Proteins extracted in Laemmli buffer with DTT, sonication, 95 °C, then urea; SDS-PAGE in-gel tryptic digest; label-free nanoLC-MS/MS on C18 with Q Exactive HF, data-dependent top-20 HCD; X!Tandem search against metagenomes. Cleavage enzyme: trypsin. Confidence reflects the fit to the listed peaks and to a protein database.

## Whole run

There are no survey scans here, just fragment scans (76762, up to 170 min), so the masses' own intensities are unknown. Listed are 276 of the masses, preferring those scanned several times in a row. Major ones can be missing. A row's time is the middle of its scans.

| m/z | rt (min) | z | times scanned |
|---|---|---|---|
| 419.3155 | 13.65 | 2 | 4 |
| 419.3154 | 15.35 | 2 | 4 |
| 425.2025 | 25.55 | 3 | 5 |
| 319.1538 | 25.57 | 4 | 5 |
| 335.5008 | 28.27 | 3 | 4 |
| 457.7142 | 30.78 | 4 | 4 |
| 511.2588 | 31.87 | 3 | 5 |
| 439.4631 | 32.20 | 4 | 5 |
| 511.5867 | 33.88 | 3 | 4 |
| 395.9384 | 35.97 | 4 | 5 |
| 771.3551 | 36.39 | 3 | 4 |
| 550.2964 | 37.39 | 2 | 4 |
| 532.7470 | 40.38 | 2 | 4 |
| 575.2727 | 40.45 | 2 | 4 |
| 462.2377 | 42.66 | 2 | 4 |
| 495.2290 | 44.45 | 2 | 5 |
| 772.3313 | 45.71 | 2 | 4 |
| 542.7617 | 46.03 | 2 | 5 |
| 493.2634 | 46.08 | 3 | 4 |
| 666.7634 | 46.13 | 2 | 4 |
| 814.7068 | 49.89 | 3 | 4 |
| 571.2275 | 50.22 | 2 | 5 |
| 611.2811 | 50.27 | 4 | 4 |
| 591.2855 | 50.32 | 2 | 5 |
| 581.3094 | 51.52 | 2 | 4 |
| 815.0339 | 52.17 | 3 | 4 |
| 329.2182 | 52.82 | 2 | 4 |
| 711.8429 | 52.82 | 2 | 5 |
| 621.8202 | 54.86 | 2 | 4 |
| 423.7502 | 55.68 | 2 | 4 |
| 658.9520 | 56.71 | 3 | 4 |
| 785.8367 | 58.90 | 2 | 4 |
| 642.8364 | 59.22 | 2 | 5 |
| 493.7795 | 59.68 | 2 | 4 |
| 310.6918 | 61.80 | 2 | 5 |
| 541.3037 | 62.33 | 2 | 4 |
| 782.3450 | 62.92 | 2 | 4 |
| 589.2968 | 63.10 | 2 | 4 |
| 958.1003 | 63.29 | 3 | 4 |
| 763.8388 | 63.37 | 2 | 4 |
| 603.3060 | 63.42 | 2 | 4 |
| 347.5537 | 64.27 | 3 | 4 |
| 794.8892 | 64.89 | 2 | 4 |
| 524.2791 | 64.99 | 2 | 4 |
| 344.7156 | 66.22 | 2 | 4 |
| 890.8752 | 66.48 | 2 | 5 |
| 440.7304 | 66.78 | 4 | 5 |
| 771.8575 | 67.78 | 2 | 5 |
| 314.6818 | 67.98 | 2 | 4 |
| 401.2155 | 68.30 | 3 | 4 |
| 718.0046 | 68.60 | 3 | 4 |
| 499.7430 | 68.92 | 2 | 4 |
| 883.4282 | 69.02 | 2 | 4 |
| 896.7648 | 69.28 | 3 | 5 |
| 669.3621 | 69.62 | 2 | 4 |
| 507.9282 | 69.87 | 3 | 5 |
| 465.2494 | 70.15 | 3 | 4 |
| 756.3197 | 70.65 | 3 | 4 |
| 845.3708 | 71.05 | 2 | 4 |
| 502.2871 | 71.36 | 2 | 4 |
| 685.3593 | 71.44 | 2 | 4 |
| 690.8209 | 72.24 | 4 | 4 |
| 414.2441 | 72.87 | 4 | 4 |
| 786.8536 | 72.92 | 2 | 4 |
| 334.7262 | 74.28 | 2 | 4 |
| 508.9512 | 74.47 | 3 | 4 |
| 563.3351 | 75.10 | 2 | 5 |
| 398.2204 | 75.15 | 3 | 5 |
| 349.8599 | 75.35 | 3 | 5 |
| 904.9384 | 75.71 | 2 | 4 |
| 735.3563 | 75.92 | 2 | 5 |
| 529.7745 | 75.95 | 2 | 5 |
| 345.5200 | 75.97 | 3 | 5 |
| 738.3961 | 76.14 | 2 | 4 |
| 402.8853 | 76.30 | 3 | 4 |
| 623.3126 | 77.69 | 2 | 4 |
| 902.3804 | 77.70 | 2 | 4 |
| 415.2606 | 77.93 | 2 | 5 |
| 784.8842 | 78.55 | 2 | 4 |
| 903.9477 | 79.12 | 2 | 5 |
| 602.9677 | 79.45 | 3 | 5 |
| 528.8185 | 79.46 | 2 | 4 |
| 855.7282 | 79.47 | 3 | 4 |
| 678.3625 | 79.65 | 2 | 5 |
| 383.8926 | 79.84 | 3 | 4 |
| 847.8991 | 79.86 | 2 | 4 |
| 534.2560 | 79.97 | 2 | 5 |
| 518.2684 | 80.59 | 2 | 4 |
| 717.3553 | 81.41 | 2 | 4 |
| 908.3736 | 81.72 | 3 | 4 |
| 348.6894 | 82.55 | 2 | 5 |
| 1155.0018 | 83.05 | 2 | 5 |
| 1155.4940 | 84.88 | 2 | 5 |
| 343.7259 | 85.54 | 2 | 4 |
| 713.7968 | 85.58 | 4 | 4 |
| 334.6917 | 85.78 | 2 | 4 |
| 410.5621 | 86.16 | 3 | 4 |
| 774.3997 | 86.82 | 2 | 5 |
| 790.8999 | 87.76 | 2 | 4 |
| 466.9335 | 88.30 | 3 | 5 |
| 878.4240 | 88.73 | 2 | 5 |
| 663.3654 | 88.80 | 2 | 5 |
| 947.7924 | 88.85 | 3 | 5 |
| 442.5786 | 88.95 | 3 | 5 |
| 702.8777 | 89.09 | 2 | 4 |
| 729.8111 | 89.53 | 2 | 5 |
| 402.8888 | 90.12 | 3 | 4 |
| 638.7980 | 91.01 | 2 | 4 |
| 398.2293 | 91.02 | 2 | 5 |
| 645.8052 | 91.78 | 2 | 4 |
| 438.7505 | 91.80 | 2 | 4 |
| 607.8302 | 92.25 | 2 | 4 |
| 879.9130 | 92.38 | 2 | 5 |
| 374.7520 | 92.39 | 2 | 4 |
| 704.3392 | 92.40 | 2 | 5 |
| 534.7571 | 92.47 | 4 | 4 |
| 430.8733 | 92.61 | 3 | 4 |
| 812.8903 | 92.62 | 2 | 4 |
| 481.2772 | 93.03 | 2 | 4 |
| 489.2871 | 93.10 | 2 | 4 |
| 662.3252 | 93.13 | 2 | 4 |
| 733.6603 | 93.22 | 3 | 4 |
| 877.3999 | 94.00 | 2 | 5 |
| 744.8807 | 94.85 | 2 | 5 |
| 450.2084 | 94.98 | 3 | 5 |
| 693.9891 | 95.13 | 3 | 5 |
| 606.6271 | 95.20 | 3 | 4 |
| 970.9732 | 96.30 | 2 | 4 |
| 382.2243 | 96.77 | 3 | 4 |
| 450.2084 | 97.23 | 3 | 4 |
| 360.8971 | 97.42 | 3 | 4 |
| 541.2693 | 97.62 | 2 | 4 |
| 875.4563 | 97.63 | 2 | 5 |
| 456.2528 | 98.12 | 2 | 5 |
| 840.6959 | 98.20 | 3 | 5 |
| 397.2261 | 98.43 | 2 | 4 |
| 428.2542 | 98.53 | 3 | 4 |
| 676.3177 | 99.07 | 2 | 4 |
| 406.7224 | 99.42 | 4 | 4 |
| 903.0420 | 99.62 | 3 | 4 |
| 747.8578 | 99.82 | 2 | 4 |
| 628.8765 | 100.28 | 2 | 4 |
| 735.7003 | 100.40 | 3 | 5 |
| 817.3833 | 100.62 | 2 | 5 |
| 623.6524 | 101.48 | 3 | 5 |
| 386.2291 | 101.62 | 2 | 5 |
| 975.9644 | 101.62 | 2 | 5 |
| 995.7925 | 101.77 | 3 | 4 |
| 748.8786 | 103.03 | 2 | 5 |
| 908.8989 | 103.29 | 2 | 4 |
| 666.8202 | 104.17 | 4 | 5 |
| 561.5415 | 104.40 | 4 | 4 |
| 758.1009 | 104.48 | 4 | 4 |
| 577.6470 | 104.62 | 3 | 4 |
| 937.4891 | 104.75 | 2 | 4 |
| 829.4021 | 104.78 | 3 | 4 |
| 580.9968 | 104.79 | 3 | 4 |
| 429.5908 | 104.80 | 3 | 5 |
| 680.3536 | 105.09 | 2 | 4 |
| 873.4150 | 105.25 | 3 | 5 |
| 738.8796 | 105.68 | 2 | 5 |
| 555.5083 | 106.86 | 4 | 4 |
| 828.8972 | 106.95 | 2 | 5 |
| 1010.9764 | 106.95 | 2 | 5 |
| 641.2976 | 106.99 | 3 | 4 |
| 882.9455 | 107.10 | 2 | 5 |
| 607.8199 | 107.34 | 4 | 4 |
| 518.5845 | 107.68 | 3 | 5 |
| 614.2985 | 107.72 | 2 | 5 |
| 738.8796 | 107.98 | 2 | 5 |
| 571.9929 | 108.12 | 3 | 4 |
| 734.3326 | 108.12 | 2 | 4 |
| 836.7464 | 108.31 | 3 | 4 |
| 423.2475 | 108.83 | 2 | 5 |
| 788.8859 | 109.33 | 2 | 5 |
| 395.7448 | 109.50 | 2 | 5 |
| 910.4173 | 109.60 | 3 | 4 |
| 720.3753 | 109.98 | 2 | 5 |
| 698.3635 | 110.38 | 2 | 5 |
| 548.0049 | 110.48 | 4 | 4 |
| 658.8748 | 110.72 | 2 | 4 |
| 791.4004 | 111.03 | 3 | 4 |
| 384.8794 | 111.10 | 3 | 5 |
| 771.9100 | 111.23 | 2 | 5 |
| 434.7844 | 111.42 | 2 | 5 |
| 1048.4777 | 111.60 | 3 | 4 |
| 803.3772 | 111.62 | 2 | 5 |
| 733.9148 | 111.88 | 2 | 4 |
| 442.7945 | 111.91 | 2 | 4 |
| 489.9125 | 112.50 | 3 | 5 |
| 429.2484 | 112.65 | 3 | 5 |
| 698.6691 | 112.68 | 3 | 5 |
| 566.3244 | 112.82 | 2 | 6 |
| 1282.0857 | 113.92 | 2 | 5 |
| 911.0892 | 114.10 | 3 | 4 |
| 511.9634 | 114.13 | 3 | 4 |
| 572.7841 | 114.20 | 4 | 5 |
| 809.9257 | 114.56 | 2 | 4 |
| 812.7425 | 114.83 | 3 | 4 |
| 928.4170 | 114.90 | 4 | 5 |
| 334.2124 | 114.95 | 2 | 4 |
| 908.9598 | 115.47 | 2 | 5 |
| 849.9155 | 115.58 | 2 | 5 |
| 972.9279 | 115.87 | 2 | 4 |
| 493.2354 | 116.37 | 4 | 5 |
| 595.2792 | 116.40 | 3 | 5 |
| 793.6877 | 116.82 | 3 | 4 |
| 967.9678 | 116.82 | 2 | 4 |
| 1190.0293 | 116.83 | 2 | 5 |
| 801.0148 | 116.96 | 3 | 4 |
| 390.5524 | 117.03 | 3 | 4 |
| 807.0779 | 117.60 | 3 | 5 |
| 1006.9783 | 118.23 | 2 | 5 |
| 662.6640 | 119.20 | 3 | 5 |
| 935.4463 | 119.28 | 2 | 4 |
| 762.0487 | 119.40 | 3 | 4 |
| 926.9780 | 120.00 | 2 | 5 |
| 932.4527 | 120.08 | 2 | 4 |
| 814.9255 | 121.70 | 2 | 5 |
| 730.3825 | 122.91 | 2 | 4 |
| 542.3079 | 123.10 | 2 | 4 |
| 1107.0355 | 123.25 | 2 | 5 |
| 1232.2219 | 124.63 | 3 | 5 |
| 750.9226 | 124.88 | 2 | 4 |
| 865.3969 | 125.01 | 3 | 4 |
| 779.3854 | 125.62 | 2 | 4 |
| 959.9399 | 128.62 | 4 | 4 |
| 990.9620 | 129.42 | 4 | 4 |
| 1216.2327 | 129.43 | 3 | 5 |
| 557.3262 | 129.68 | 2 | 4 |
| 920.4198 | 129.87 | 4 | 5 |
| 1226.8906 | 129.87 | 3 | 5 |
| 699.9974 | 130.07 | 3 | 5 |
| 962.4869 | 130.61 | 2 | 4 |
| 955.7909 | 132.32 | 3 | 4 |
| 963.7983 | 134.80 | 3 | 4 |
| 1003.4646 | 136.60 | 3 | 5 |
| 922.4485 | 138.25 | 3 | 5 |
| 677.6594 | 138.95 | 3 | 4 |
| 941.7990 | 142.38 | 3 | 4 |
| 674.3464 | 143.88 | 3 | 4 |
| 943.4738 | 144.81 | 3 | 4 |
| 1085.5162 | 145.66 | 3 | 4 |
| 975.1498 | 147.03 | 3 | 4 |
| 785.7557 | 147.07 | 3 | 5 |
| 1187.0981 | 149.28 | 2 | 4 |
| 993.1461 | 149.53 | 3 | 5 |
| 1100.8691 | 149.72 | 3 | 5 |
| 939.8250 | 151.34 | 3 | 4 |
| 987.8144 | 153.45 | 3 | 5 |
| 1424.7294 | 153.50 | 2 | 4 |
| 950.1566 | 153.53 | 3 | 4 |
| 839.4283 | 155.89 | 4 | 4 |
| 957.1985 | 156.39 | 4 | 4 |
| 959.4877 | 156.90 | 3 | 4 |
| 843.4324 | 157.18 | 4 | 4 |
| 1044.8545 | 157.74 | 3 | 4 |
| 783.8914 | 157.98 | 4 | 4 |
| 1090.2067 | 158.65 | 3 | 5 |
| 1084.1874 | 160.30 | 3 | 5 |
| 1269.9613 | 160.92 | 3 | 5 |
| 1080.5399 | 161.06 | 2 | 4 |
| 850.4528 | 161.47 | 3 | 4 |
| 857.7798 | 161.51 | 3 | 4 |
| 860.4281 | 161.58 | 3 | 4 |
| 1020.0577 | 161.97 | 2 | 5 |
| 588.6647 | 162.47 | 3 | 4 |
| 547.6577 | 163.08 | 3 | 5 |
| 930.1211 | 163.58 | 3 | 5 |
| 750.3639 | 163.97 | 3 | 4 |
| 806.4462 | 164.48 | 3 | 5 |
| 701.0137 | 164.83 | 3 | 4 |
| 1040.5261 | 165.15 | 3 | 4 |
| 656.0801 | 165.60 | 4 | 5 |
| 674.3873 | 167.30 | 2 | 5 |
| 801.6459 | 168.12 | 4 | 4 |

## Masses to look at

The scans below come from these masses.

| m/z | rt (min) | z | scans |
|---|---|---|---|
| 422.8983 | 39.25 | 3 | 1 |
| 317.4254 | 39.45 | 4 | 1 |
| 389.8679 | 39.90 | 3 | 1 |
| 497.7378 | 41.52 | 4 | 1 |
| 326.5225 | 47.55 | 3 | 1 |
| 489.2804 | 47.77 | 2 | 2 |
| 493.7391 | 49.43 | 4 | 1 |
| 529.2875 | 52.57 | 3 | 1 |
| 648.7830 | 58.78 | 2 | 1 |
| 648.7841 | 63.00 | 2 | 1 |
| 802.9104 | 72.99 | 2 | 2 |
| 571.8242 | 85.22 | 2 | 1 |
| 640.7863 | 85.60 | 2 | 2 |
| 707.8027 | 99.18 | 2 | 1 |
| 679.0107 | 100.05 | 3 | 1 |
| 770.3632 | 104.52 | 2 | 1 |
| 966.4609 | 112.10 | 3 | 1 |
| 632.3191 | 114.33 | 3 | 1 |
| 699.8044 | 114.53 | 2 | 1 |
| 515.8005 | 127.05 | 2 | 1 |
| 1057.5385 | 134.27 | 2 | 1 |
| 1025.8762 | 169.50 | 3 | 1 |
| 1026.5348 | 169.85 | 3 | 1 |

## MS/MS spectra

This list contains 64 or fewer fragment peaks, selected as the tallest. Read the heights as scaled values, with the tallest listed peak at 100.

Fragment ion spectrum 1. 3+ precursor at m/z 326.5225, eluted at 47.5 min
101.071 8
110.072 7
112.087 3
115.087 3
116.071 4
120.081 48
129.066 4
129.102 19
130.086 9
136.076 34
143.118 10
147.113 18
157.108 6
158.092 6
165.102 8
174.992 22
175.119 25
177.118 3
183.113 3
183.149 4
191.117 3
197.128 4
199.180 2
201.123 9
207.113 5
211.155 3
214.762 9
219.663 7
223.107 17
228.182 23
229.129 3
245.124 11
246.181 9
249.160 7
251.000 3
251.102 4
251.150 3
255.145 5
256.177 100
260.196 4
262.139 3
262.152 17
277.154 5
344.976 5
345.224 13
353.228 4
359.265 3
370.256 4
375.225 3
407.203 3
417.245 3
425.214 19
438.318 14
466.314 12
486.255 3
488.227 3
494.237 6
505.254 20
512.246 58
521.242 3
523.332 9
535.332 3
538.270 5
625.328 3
Annotation: y(1) +R 175.119 | y(2) +S 262.152 | y(3) +Y 425.214 | y(4) +S 512.246 | y(5) +I 625.328 | b(2) +RV 256.177 | b(3) +P 353.228 | b(3)^2 177.118 | b(4) +I 466.314 | y(1)-H2O 157.108 | y(1)-NH3 158.092 | y(2)-NH3 245.124 | y(3)-H2O 407.203 | y(4)-H2O 494.237 | b(2)-NH3^2 120.081 | b(5)-H2O 535.332 | a(2) 228.182 | a(4) 438.318 | internal IS-H2O 183.113 | internal VP 197.128 | internal IS 201.123 | internal SY-CO 223.107 | internal SY 251.102 | imm(R-NH3) 112.087 | imm(Y) 136.076
First choice: RVPISYSR
P(correct): 0.99
Other possibilities: -

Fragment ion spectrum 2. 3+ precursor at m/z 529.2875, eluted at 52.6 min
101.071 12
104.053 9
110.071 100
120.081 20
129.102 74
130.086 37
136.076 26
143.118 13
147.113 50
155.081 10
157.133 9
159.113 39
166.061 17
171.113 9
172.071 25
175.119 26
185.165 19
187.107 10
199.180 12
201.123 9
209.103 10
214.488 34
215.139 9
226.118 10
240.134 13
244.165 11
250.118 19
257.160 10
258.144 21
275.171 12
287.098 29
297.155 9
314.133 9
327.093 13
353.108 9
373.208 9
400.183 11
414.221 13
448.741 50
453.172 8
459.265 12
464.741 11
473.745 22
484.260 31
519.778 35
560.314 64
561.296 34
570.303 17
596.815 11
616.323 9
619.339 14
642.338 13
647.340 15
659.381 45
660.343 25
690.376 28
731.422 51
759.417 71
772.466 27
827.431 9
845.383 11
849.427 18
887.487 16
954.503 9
Annotation: y(1) +K 147.113 | y(2) +Q 275.171 | y(6) 619.339 | y(7) +A 690.376 | y(8) +H 827.431 | y(8)^2 414.221 | b(6) 660.343 | b(7) +V 759.417 | b(8)^2 +H 448.741 | b(9)^2 +A 484.260 | b(10)^2 +A 519.778 | b(11)^2 +T 570.303 | y(1)-H2O 129.102 | y(1)-NH3 130.086 | y(2)-H2O 257.160 | y(2)-NH3 258.144 | b(6)-H2O 642.338 | b(11)-H2O^2 561.296 | b(12)-H2O^2 596.815 | b(13)-H2O^2 647.340 | a(7) 731.422 | internal GL-CO 143.118 | internal GL 171.113 | internal TV 201.123 | internal HA 209.103 | imm(Q) 101.071 | imm(M) 104.053 | imm(H) 110.071
First choice: RGLMTTVHAATATQK
P(correct): 0.99
Other possibilities: -

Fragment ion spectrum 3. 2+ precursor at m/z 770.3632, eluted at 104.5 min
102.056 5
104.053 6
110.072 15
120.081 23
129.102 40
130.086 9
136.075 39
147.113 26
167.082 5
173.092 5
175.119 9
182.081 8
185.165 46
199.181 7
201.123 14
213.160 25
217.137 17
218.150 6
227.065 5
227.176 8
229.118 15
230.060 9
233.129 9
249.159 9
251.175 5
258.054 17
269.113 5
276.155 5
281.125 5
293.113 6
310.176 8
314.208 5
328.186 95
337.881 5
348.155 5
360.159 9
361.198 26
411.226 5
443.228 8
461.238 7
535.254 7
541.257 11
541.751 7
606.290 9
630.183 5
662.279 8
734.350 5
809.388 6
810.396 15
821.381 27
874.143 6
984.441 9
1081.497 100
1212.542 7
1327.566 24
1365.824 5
Annotation: y(1) +K 147.113 | y(2) +A 218.150 | y(5) +DAM 535.254 | y(6) +A 606.290 | y(7) +Q 734.350 | y(8) +S 821.381 | y(9) +Y 984.441 | y(10) +P 1081.497 | y(10)^2 541.257 | y(11) +M 1212.542 | y(12) +D 1327.566 | b(2) +VL 213.160 | b(3) +D 328.186 | y(1)-H2O 129.102 | y(1)-NH3 130.086 | y(2)-NH3 201.123 | b(3)-H2O 310.176 | a(2) 185.165 | internal LD 229.118 | internal PYS 348.155 | internal LDM 360.159 | internal PYSQAD 662.279 | imm(M) 104.053 | imm(Y) 136.075
First choice: VLDMPYSQADAMAK
P(correct): 0.99
Other possibilities: -

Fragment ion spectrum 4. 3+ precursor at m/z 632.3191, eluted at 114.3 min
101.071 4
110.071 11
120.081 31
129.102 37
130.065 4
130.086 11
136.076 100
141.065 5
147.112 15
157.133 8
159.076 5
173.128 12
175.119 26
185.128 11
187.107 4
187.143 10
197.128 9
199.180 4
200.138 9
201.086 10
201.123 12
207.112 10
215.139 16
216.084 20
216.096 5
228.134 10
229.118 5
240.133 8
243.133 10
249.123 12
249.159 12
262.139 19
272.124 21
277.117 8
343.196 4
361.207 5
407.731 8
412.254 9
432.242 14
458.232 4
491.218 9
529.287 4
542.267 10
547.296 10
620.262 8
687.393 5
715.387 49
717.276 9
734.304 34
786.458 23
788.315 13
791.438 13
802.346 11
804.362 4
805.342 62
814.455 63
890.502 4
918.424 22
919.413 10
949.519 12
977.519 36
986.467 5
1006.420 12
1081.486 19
Annotation: y(1) +R 175.119 | y(4) +NSD 491.218 | y(5) +E 620.262 | y(6) +N 734.304 | y(7) +A 805.342 | y(8) +L 918.424 | y(9) +Y 1081.486 | b(5) 547.296 | b(7) +PA 715.387 | b(8) +V 814.455 | b(8)^2 407.731 | b(9) +Y 977.519 | y(6)-NH3 717.276 | y(7)-NH3 788.315 | b(5)-H2O 529.287 | a(7) 687.393 | a(8) 786.458 | a(9) 949.519 | internal LA-CO 157.133 | internal LA 185.128 | imm(F) 120.081 | imm(Y) 136.076
First choice: RGVFSPAVYLANENSDR
P(correct): 0.99
Other possibilities: -

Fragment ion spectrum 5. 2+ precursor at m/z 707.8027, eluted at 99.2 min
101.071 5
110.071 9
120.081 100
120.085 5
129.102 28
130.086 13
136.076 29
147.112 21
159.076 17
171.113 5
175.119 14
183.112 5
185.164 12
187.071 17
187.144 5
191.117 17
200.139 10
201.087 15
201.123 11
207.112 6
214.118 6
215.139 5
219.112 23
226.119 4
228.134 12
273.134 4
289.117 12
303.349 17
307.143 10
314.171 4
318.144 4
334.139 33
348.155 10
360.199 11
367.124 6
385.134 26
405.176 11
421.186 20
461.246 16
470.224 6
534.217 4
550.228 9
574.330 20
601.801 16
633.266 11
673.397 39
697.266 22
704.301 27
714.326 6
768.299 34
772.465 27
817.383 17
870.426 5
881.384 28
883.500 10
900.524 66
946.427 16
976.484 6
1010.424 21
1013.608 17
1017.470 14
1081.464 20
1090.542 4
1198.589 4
Annotation: y(1) +K 147.112 | y(2) +C[+57.0215] 307.143 | y(4) +GG 421.186 | y(5) +E 550.228 | y(6) +M[+15.9949] 697.266 | y(7) +A 768.299 | y(8) +L 881.384 | y(9) +E 1010.424 | y(10) +A 1081.464 | b(2) +DA 187.071 | b(3) +F 334.139 | b(4) +A 405.176 | b(5) +E 534.217 | y(1)-H2O 129.102 | y(1)-NH3 130.086 | y(6)-CH4SO 633.266 | y(7)-CH4SO 704.301 | y(8)-CH4SO 817.383 | y(9)-CH4SO 946.427 | y(10)-CH4SO 1017.470 | a(2) 159.076 | internal AEL 314.171 | internal FAE 348.155 | imm(F) 120.081
First choice: DAFAELAM[+15.9949]EGGC[+57.0215]K
P(correct): 0.99
Other possibilities: -

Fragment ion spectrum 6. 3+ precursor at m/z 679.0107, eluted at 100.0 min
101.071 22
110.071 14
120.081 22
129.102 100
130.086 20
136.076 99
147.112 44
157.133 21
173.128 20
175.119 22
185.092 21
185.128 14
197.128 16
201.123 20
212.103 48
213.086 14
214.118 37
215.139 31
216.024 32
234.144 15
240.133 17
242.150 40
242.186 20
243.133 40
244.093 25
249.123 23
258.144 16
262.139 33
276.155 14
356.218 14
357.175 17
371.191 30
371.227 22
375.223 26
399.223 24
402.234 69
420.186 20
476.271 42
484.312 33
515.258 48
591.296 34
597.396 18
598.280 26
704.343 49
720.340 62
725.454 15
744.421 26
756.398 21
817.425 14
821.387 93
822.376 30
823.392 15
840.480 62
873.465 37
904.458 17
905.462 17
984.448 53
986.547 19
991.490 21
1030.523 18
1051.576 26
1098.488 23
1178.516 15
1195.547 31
Annotation: y(1) +K 147.112 | y(2) +E 276.155 | y(3) +V 375.223 | y(6) +AEE 704.343 | y(7) +I 817.425 | y(8) +S 904.458 | y(9) +S 991.490 | b(2) +VN 214.118 | y(1)-H2O 129.102 | y(1)-NH3 130.086 | y(2)-H2O 258.144 | y(8) isotope 905.462
First choice: VNANIGN[+0.9840]SAVTSSIAEEVEK via the M+2 peak
P(correct): 0.20
Other possibilities: VNANIGNSAVTSSIAEEVEK via the M+3 peak (prob. 0.20); VNANIGNSATTSSIAEEVEK via the M+1 peak (prob. 0.20); VNAN[+0.9840]IGNSAVTSSIAEEVEK via the M+2 peak (prob. 0.20)

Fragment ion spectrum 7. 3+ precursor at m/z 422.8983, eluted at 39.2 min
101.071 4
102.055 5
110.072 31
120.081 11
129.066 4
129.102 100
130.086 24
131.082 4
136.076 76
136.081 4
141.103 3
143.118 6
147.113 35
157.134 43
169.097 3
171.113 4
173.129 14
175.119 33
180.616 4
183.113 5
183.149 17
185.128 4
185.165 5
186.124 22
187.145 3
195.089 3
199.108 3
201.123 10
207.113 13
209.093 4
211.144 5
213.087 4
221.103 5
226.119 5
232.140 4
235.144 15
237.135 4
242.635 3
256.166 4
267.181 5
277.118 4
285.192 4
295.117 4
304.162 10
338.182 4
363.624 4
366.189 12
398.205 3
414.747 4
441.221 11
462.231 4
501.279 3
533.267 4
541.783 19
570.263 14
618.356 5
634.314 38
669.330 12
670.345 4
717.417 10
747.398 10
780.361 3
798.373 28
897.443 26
Annotation: y(1) +R 175.119 | y(2) +E 304.162 | y(3) +H 441.221 | y(4) +E 570.263 | y(5) +V 669.330 | y(6) +E 798.373 | y(7) +V 897.443 | y(9)^2 +GK 541.783 | b(2) +AI 185.128 | y(4)-NH3^2 277.118 | y(6)-H2O 780.361 | y(9)-NH3^2 533.267 | a(2) 157.134 | internal GKV 285.192 | imm(E) 102.055 | imm(H) 110.072
First choice: AIGKVEVEHER
P(correct): 0.99
Other possibilities: -

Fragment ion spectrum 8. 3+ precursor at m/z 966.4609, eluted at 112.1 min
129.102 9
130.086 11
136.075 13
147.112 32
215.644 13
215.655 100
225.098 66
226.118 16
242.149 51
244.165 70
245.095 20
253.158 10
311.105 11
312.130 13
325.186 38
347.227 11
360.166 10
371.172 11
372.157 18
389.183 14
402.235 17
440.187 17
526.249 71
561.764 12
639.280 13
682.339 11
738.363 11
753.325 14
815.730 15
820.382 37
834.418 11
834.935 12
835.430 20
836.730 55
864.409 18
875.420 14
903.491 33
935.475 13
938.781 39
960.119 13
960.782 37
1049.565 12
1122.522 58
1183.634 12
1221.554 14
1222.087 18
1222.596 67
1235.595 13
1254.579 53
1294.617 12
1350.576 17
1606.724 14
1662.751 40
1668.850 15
Annotation: y(1) +K 147.112 | y(3) +TV 347.227 | y(6) +EFD 738.363 | y(7) +H 875.420 | y(15) 1662.751 | b(2) +SH 225.098 | b(3) +S 312.130 | b(5) +GA 440.187 | b(7) +AQ 639.280 | b(9) +GG 753.325 | b(12)^2 +INA 526.249 | b(13) +A 1122.522 | b(13)^2 561.764 | b(14) +L 1235.595 | b(16)^2 +GA 682.339 | y(1)-H2O 129.102 | y(1)-NH3 130.086 | precursor-NH3^3 960.782 | internal ALG 242.149
First choice: SHSGAAQGGINAALGANDSTELHEFDTVK
P(correct): 0.90
Other possibilities: -

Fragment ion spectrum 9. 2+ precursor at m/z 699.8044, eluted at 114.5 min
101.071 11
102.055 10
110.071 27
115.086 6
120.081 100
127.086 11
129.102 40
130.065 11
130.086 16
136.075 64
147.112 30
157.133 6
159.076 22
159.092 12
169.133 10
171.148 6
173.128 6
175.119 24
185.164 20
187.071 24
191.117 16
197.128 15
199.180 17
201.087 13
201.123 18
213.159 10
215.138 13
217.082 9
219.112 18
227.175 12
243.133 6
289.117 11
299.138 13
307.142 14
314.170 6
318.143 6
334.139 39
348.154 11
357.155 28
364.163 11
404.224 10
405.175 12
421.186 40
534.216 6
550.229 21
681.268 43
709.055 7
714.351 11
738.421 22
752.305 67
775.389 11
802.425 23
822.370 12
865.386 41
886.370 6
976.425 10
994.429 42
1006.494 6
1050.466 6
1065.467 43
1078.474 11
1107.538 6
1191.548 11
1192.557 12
Compared with scan 5, this peptide measures about 16.00 Da lighter. Recurring here: scan 5's b(2), b(3), b(4), b(5), y(1), y(2), y(4) and y(5). Shifted by that mass: that scan's y(6) to 681.268, y(7) to 752.305, y(8) to 865.386, y(9) to 994.429, y(10) to 1065.467.
Annotation: y(1) +K 147.112 | y(2) +C[+57.0215] 307.142 | y(3) +G 364.163 | y(4) +G 421.186 | y(5) +E 550.229 | y(6) +M 681.268 | y(7) +A 752.305 | y(8) +L 865.386 | y(9) +E 994.429 | y(10) +A 1065.467 | b(2) +DA 187.071 | b(3) +F 334.139 | b(4) +A 405.175 | b(5) +E 534.216 | y(1)-H2O 129.102 | y(1)-NH3 130.086 | y(9)-H2O 976.425 | a(2) 159.076 | internal AF-CO 191.117 | internal AE 201.087 | internal EL-CO 215.138 | internal AF 219.112 | internal EL 243.133 | internal AEL 314.170 | internal FAE 348.154 | imm(E) 102.055 | imm(F) 120.081
First choice: DAFAELAMEGGC[+57.0215]K
P(correct): 0.99
Other possibilities: -

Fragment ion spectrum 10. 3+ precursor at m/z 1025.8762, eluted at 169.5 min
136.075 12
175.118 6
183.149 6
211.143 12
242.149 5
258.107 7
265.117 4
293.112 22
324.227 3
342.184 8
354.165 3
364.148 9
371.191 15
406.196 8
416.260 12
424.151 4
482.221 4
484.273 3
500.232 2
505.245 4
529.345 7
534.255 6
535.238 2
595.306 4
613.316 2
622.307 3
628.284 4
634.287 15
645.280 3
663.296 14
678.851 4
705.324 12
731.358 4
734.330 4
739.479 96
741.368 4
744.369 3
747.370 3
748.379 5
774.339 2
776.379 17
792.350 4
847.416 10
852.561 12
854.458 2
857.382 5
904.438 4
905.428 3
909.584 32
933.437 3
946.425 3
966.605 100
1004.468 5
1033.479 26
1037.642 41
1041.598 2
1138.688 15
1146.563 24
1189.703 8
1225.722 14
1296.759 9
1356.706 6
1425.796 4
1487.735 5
Annotation: none
First choice: no confident match

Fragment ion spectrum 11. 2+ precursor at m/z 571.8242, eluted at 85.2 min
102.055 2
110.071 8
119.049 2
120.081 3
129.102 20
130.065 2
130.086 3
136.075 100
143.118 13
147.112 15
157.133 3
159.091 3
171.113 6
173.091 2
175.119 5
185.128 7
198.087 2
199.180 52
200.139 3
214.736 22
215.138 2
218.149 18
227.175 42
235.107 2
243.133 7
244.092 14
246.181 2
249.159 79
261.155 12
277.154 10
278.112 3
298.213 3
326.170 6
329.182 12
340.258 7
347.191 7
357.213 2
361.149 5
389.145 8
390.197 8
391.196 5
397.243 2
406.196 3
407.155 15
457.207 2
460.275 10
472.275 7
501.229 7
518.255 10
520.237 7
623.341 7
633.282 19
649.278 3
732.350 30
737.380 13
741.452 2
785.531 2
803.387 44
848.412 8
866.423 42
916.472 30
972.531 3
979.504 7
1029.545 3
Annotation: y(1) +K 147.112 | y(3) +GG 261.155 | y(4) +E 390.197 | y(5) +Q 518.255 | y(6) +D 633.282 | y(7) +V 732.350 | y(8) +A 803.387 | y(9) +I 916.472 | y(10) +L 1029.545 | b(2) +LL 227.175 | b(3) +I 340.258 | y(1)-H2O 129.102 | y(1)-NH3 130.086 | y(5)-NH3 501.229 | b(10)-NH3 979.504 | a(2) 199.180 | internal EGG 244.092 | internal LIA 298.213 | imm(E) 102.055
First choice: LLIAVDQEGGK
P(correct): 0.99
Other possibilities: -
Probably co-isolated: YIENYLEAK, 2+, precursor 571.79. Ions: y(2) 218.149 | b(2) 277.154 | y(3) 347.191 | b(3) 406.196 | y(4) 460.275 | b(4) 520.237 | y(5) 623.341 | y(6) 737.380 | y(7) 866.423

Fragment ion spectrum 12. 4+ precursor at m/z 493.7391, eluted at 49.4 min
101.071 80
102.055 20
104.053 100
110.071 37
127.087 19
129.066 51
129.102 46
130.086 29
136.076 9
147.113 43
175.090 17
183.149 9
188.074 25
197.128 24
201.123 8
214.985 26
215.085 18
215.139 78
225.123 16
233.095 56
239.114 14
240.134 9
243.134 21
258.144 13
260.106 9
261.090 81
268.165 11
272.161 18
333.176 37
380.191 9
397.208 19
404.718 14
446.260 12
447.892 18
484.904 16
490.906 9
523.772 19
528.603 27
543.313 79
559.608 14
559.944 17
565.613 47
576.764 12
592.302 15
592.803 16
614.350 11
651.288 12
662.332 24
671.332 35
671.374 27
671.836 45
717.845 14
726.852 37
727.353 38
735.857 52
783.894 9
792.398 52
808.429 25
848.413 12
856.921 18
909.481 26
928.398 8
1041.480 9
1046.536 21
Annotation: y(1) +K 147.113 | y(3) +GE 333.176 | y(4) +L 446.260 | y(5) +P 543.313 | y(5)^2 272.161 | y(6) +A 614.350 | y(7) +G 671.374 | y(8) +H 808.429 | y(8)^2 404.718 | y(9) +T 909.481 | y(10) +H 1046.536 | y(10)^2 523.772 | y(11)^2 +H 592.302 | y(13)^2 +GT 671.332 | y(13)^3 447.892 | y(14)^2 +E 735.857 | y(14)^3 490.906 | y(15)^2 +L 792.398 | y(15)^3 528.603 | y(16)^2 +E 856.921 | b(2) +GA 129.066 | b(3) +M 260.106 | b(12)^2 651.288 | y(1)-H2O 129.102 | y(1)-NH3 130.086 | y(2)-H2O 258.144 | y(13)-H2O^2 662.332 | y(14)-H2O^2 726.852 | y(16)-NH3^2 848.413 | a(2) 101.071 | internal EL-CO 215.139 | internal EL-H2O 225.123 | internal ME-CO 233.095 | internal TH 239.114 | internal EL 243.134 | internal ME 261.090 | internal PLG 268.165 | internal PLGE 397.208 | imm(E) 102.055 | imm(M) 104.053 | imm(H) 110.071 | y(11)^2 isotope 592.803 | y(13)^2 isotope 671.836 | y(14)-H2O^2 isotope 727.353
First choice: GAMELEGTHHTHGAPLGEK
P(correct): 0.99
Other possibilities: -

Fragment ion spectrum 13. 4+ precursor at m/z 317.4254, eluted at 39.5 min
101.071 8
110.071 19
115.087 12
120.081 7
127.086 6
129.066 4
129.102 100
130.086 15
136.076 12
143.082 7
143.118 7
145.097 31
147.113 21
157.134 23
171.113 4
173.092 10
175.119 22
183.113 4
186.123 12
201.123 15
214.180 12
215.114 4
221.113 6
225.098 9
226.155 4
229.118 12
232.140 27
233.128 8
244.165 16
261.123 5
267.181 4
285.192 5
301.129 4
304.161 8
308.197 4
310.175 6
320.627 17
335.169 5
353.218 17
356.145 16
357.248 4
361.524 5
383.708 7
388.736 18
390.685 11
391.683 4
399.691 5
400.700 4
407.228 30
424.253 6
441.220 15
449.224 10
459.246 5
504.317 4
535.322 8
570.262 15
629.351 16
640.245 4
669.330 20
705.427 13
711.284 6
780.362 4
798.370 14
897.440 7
The same neutral mass as scan 7, in a different charge state and at about the same time. Shared peaks include scan 7's y(1), y(2), y(3), y(4), y(5), y(6) and y(7).
Annotation: y(1) +R 175.119 | y(2) +E 304.161 | y(3) +H 441.220 | y(3)^2 221.113 | y(4) +E 570.262 | y(5) +V 669.330 | y(5)^2 335.169 | y(6) +E 798.370 | y(6)^2 399.691 | y(7) +V 897.440 | y(7)^2 449.224 | y(9)^3 +GK 361.524 | y(6)-H2O 780.362 | y(6)-H2O^2 390.685 | b(4)-NH3 353.218 | b(5)-H2O^2 226.155 | a(2) 157.134 | internal GKV 285.192 | imm(H) 110.071
First choice: AIGKVEVEHER
P(correct): 0.99
Other possibilities: -

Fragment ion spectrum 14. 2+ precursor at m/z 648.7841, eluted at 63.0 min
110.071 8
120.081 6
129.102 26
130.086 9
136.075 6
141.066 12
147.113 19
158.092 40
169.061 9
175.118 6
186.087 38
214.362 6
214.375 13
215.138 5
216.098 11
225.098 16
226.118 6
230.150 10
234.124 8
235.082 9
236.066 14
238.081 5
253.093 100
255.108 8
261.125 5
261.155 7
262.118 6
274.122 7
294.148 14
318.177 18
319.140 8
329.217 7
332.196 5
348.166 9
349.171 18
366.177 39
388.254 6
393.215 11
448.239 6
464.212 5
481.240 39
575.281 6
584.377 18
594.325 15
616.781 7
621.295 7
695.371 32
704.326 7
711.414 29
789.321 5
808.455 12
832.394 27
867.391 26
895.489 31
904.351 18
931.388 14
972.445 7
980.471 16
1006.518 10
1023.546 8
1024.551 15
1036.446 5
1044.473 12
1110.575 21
Annotation: y(1) +K 147.113 | y(2) +M[+15.9949] 294.148 | y(3) +V 393.215 | y(7) 931.388 | y(8) +L 1044.473 | b(2) +DH 253.093 | b(3) +L 366.177 | b(6) +YEM 789.321 | b(7) +D 904.351 | y(1)-H2O 129.102 | y(1)-NH3 130.086 | y(2)-CH4SO 230.150 | y(3)-CH4SO 329.217 | y(5)-CH4SO 575.281 | y(6)-CH4SO 704.326 | y(7)-CH4SO 867.391 | y(8)-CH4SO 980.471 | b(2)-H2O 235.082 | b(3)-H2O 348.166 | a(2) 225.098 | precursor-CH4SO^2 616.781 | imm(H) 110.071 | imm(Y) 136.075
First choice: DHLYEMDVM[+15.9949]K
P(correct): 0.99
Other possibilities: -
Probably co-isolated: NASQSITIYGNK, 2+, precursor 648.33. Ions: b(2) 186.087 | y(2) 261.155 | y(3) 318.177 | y(4) 481.240 | y(5) 594.325 | y(6) 695.371 | y(7) 808.455 | y(8) 895.489 | y(9) 1023.546 | y(10) 1110.575

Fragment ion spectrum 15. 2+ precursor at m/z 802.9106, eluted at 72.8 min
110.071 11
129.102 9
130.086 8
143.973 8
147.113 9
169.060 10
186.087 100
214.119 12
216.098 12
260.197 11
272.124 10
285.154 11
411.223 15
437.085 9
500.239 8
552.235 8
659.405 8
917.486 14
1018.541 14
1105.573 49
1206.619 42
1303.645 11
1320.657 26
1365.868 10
Annotation: y(1) +K 147.113 | y(2) +L 260.197 | y(6) 659.405 | y(8) +EE 917.486 | y(9) +T 1018.541 | y(10) +S 1105.573 | y(11) +T 1206.619 | y(12) +N 1320.657 | b(2) +AN 186.087 | b(3) +V 285.154 | b(5) +NT 500.239 | y(1)-H2O 129.102 | y(1)-NH3 130.086 | y(12)-NH3 1303.645 | b(2)-NH3 169.060 | internal NV 214.119 | internal NT 216.098
First choice: ANVNTSTEETNAILK
P(correct): 0.99
Other possibilities: -

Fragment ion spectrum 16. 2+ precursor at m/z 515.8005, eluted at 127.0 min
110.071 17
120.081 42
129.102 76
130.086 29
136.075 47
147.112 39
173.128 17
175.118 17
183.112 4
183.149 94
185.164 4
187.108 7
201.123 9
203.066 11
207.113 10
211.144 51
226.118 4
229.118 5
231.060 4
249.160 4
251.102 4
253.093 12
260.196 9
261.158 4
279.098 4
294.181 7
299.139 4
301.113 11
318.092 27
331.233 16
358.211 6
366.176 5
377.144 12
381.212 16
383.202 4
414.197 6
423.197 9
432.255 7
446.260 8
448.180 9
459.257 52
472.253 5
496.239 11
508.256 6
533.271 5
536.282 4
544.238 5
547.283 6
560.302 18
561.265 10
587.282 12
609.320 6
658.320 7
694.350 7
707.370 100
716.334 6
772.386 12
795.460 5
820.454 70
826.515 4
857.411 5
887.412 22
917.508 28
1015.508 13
Annotation: y(1) +K 147.112 | y(2) +L 260.196 | y(3) +A 331.233 | y(4) +D 446.260 | y(5) +N 560.302 | y(6) +F 707.370 | y(7) +L 820.454 | y(8) +P 917.508 | y(8)^2 459.257 | b(2) +LP 211.144 | y(1)-H2O 129.102 | y(1)-NH3 130.086 | a(2) 183.149 | internal LF 261.158 | internal NDA 301.113 | internal PLF 358.211 | internal FND 377.144 | internal NDAL 414.197 | internal FNDA 448.180 | internal PLFN 472.253 | internal PLFND 587.282 | internal PLFNDA 658.320 | imm(F) 120.081
First choice: LPLFNDALK
P(correct): 0.99
Other possibilities: -

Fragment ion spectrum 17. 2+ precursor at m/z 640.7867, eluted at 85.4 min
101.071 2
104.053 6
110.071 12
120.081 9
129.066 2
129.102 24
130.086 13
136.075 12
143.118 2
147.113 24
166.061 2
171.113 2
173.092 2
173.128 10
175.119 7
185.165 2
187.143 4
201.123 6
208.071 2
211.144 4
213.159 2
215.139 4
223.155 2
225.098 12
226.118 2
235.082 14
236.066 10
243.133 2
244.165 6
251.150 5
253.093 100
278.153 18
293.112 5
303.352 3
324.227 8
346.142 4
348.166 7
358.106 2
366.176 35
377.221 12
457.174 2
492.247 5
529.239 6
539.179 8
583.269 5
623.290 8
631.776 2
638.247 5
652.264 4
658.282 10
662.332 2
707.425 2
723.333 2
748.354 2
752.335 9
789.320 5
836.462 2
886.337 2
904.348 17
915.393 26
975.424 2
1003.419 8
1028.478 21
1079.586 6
Compared with scan 14, this peptide measures about 15.99 Da lighter. The peaks in common include that scan's b(2), b(3), b(6), b(7) and y(1). Moved by the same mass: scan 14's y(2) to 278.153, y(3) to 377.221, y(7) to 915.393, y(8) to 1028.478.
Annotation: y(1) +K 147.113 | y(2) +M 278.153 | y(3) +V 377.221 | y(4) +D 492.247 | y(5) +M 623.290 | y(6) +E 752.335 | y(7) +Y 915.393 | y(8) +L 1028.478 | y(9)^2 +H 583.269 | b(2) +DH 253.093 | b(3) +L 366.176 | b(4) +Y 529.239 | b(5) +E 658.282 | b(6) +M 789.320 | b(7) +D 904.348 | b(8) +V 1003.419 | y(1)-H2O 129.102 | y(1)-NH3 130.086 | b(2)-H2O 235.082 | b(3)-H2O 348.166 | b(7)-H2O 886.337 | a(2) 225.098 | a(8) 975.424 | precursor-H2O^2 631.776 | internal HL-CO 223.155 | internal HL 251.150 | internal YE 293.112 | internal MDV 346.142 | internal YEMD 539.179 | imm(M) 104.053 | imm(H) 110.071 | imm(Y) 136.075
First choice: DHLYEMDVMK
P(correct): 0.99
Other possibilities: -

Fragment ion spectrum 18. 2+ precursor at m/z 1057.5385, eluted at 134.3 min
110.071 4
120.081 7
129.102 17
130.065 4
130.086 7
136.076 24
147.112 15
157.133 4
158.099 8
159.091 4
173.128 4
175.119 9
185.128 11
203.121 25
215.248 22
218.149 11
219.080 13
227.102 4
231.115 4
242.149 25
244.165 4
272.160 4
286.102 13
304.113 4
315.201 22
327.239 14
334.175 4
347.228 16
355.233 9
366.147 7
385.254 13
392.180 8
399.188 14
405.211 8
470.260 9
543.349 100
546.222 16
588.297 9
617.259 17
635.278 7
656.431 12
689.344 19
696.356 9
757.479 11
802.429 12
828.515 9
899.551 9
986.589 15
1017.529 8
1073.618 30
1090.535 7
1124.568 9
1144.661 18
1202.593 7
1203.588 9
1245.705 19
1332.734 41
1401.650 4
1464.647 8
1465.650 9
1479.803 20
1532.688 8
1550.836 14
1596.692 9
Annotation: y(1) +K 147.112 | y(3) +SL 347.228 | y(5) +PV 543.349 | y(6) +L 656.431 | y(7) +T 757.479 | y(8) +A 828.515 | y(9) +A 899.551 | y(10) +S 986.589 | y(11) +S 1073.618 | y(12) +A 1144.661 | y(13) +T 1245.705 | y(14) +S 1332.734 | y(15) +F 1479.803 | y(16) +A 1550.836 | b(3) +ESS 304.113 | y(1)-H2O 129.102 | y(1)-NH3 130.086 | b(3)-H2O 286.102 | b(4)-H2O 399.188 | b(5)-H2O 546.222 | b(6)-H2O 617.259 | internal M[+15.9949]A 219.080 | internal M[+15.9949]AF 366.147 | imm(F) 120.081
First choice: ESSIM[+15.9949]AFSTASSAATLPVSLK
P(correct): 0.99
Other possibilities: -

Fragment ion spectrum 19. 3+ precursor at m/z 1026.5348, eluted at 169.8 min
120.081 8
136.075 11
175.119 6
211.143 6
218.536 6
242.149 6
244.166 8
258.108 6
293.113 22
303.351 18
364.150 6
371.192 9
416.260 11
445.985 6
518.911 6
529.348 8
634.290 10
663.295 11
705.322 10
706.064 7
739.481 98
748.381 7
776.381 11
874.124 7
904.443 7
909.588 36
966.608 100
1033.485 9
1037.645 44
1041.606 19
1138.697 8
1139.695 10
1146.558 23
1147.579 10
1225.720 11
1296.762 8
Annotation: y(1) +R 175.119 | y(4) +GAL 416.260 | y(5) +I 529.348 | y(7) +PI 739.481 | y(9) +GI 909.588 | y(10) +G 966.608 | y(11) +A 1037.645 | y(12) +T 1138.697 | y(13) +S 1225.720 | y(14) +A 1296.762 | b(2) +YE 293.113 | b(5) +LQE 663.295 | b(6) +I 776.381 | b(8) +AG 904.443 | a(6) 748.381 | internal LP 211.143 | internal LQ 242.149 | internal QE 258.108 | internal YEA 364.150 | internal ELQ 371.192 | imm(Y) 136.075 | y(12) isotope 1139.695
First choice: YELQEIAGDLPLM[+15.9949]YEASTAGGIPIIGALR
P(correct): 0.75
Other possibilities: YELQEIAGDIPLM[+15.9949]YEASTAGGIPIIGALR (prob. 0.25)
Leucine and isoleucine cannot be told apart here.

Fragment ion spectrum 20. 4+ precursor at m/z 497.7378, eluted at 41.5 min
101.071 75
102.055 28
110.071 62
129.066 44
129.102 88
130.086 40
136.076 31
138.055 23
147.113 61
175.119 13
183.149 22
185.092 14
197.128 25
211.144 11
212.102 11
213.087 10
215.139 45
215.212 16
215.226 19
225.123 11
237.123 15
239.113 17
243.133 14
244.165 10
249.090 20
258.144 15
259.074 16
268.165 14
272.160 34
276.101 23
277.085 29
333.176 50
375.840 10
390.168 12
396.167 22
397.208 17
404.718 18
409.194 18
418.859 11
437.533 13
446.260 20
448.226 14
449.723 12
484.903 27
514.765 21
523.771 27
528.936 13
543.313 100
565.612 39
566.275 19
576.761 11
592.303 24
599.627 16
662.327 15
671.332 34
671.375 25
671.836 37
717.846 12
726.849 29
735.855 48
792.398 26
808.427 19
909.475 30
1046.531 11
Relative to scan 12, this peptide measures about 15.99 Da heavier. Shared peaks include scan 12's y(8)^2, y(9), y(10), y(10)^2, y(11)^2, y(13)^2, y(14)^2 and y(15)^2. Shifted by that mass: scan 12's b(3) to 276.101.
Annotation: y(1) +K 147.113 | y(3) +GE 333.176 | y(4) +L 446.260 | y(5) +P 543.313 | y(5)^2 272.160 | y(7) +GA 671.375 | y(8) +H 808.427 | y(8)^2 404.718 | y(9) +T 909.475 | y(10) +H 1046.531 | y(10)^2 523.771 | y(11)^2 +H 592.303 | y(13)^2 +GT 671.332 | y(14)^2 +E 735.855 | y(15)^2 +L 792.398 | b(2) +GA 129.066 | b(3) +M[+15.9949] 276.101 | y(1)-H2O 129.102 | y(1)-NH3 130.086 | y(2)-H2O 258.144 | y(10)-H2O^2 514.765 | y(13)-H2O^2 662.327 | y(14)-H2O^2 726.849 | b(3)-CH4SO 212.102 | a(2) 101.071 | internal PL-CO 183.149 | internal PL 211.144 | internal EL-CO 215.139 | internal EL-H2O 225.123 | internal TH 239.113 | internal EL 243.133 | internal M[+15.9949]E-CO 249.090 | internal M[+15.9949]E-H2O 259.074 | internal PLG 268.165 | internal M[+15.9949]E 277.085 | internal M[+15.9949]EL 390.168 | internal PLGE 397.208 | imm(E) 102.055 | imm(H) 110.071 | y(13)^2 isotope 671.836
First choice: GAM[+15.9949]ELEGTHHTHGAPLGEK
P(correct): 0.99
Other possibilities: -

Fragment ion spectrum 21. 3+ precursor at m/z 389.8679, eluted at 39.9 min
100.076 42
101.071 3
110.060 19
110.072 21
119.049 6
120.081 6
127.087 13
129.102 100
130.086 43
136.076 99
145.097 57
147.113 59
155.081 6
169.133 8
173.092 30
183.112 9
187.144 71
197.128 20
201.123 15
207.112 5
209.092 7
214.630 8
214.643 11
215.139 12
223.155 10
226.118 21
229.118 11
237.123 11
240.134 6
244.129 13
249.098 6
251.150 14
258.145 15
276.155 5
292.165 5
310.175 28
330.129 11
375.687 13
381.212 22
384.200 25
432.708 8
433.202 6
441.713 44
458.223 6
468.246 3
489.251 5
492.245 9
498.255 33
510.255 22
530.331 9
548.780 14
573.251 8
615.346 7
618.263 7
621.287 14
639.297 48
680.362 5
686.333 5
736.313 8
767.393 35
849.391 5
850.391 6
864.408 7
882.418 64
Annotation: y(1) +K 147.113 | y(2) +Y 310.175 | y(3) +A 381.212 | y(4) +E 510.255 | y(5) +E 639.297 | y(6) +K 767.393 | y(6)^2 384.200 | y(7) +D 882.418 | y(7)^2 441.713 | y(8)^2 +L 498.255 | y(9)^2 +T 548.780 | b(2) +AT 173.092 | y(1)-H2O 129.102 | y(1)-NH3 130.086 | y(2)-H2O 292.165 | y(4)-H2O 492.245 | y(5)-H2O 621.287 | y(6)-NH3^2 375.687 | y(7)-H2O 864.408 | y(7)-H2O^2 432.708 | y(7)-NH3^2 433.202 | y(8)-H2O^2 489.251 | b(2)-H2O 155.081 | a(2) 145.097 | internal TL-CO 187.144 | internal TL-H2O 197.128 | internal LD-CO 201.123 | internal TL 215.139 | internal LD 229.118 | internal KE-H2O 240.134 | internal DK 244.129 | internal KE 258.145 | internal EEA 330.129 | internal KEEA 458.223 | imm(Y) 136.076
First choice: ATLDKEEAYK
P(correct): 0.99
Other possibilities: -

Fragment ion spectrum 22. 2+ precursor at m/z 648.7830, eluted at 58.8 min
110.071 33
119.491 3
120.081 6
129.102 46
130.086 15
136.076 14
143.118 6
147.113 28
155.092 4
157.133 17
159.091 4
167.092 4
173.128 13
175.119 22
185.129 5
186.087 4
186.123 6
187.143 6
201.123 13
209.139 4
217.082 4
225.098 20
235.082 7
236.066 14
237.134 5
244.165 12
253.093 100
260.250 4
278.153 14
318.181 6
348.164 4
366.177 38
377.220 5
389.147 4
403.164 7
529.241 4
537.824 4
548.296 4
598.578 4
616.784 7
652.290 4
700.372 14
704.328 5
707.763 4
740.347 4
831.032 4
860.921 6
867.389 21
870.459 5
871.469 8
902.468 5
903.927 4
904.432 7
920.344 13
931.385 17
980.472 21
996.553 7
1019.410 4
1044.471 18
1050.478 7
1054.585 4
Same precursor as scan 14, but 4 min earlier. A modification may sit on another residue here, which would move the fragments between the two sites. The peaks in common include scan 14's b(2), b(3), y(1), y(7) and y(8).
Annotation: y(1) +K 147.113 | y(2) +M 278.153 | y(3) +V 377.220 | y(7) 931.385 | y(8) +L 1044.471 | b(2) +DH 253.093 | b(3) +L 366.177 | b(4) +Y 529.241 | b(6)^2 +EM[+15.9949] 403.164 | b(7) +D 920.344 | b(8) +V 1019.410 | y(1)-H2O 129.102 | y(1)-NH3 130.086 | y(6)-CH4SO 704.328 | y(7)-CH4SO 867.389 | y(8)-CH4SO 980.472 | b(2)-H2O 235.082 | b(3)-H2O 348.164 | a(2) 225.098 | precursor-CH4SO^2 616.784 | imm(H) 110.071 | imm(Y) 136.076
First choice: DHLYEM[+15.9949]DVMK
P(correct): 0.99
Other possibilities: -

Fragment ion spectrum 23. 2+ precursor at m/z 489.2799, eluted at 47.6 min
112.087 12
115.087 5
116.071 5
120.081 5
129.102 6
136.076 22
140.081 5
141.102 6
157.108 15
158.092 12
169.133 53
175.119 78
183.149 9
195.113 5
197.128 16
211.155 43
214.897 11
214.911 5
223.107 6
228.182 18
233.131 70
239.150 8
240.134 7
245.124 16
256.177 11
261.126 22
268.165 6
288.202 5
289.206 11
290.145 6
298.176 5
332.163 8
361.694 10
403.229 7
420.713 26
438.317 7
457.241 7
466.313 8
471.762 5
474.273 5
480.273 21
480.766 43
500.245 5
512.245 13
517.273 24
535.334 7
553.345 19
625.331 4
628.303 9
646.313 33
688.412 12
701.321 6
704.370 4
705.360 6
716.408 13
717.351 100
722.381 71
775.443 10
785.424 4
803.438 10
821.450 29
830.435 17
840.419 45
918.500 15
The same neutral mass as scan 1, in a different charge state and at about the same time. The peaks in common include scan 1's b(2), b(4), y(1), y(4) and y(5).
Annotation: y(1) +R 175.119 | y(4) +SYS 512.245 | y(5) +I 625.331 | y(6) +P 722.381 | y(6)^2 361.694 | y(7) +V 821.450 | b(2) +RV 256.177 | b(4) +PI 466.313 | b(5) +S 553.345 | b(6) +Y 716.408 | b(7) +S 803.438 | y(1)-H2O 157.108 | y(1)-NH3 158.092 | y(2)-NH3 245.124 | y(6)-H2O 704.370 | y(6)-NH3 705.360 | b(2)-NH3 239.150 | b(5)-H2O 535.334 | b(7)-H2O 785.424 | a(2) 228.182 | a(4) 438.317 | a(6) 688.412 | a(7) 775.443 | precursor-H2O^2 480.273 | precursor-NH3^2 480.766 | internal PIS 298.176 | imm(R-NH3) 112.087 | imm(Y) 136.076
First choice: RVPISYSR
P(correct): 0.99
Other possibilities: -

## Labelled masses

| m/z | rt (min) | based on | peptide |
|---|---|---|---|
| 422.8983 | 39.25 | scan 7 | AIGKVEVEHER |
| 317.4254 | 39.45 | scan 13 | AIGKVEVEHER |
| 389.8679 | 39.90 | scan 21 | ATLDKEEAYK |
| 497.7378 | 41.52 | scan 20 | GAM[+15.9949]ELEGTHHTHGAPLGEK |
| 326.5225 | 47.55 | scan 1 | RVPISYSR |
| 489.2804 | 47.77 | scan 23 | RVPISYSR |
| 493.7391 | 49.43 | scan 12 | GAMELEGTHHTHGAPLGEK |
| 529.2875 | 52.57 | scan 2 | RGLMTTVHAATATQK |
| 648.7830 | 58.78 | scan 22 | DHLYEM[+15.9949]DVMK |
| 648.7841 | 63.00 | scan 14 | DHLYEMDVM[+15.9949]K |
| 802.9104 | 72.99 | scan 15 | ANVNTSTEETNAILK |
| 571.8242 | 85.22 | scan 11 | LLIAVDQEGGK |
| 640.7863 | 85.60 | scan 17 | DHLYEMDVMK |
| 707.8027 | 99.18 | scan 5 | DAFAELAM[+15.9949]EGGC[+57.0215]K |
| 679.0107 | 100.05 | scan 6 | VNANIGN[+0.9840]SAVTSSIAEEVEK via the M+2 peak (only a guess) |
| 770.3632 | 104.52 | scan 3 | VLDMPYSQADAMAK |
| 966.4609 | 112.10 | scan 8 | SHSGAAQGGINAALGANDSTELHEFDTVK |
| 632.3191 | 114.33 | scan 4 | RGVFSPAVYLANENSDR |
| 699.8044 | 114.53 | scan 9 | DAFAELAMEGGC[+57.0215]K |
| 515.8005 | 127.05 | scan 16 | LPLFNDALK |
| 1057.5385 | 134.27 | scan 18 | ESSIM[+15.9949]AFSTASSAATLPVSLK |
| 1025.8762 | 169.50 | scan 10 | no label |
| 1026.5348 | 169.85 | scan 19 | YELQEIAGDLPLM[+15.9949]YEASTAGGIPIIGALR (I or L uncertain) |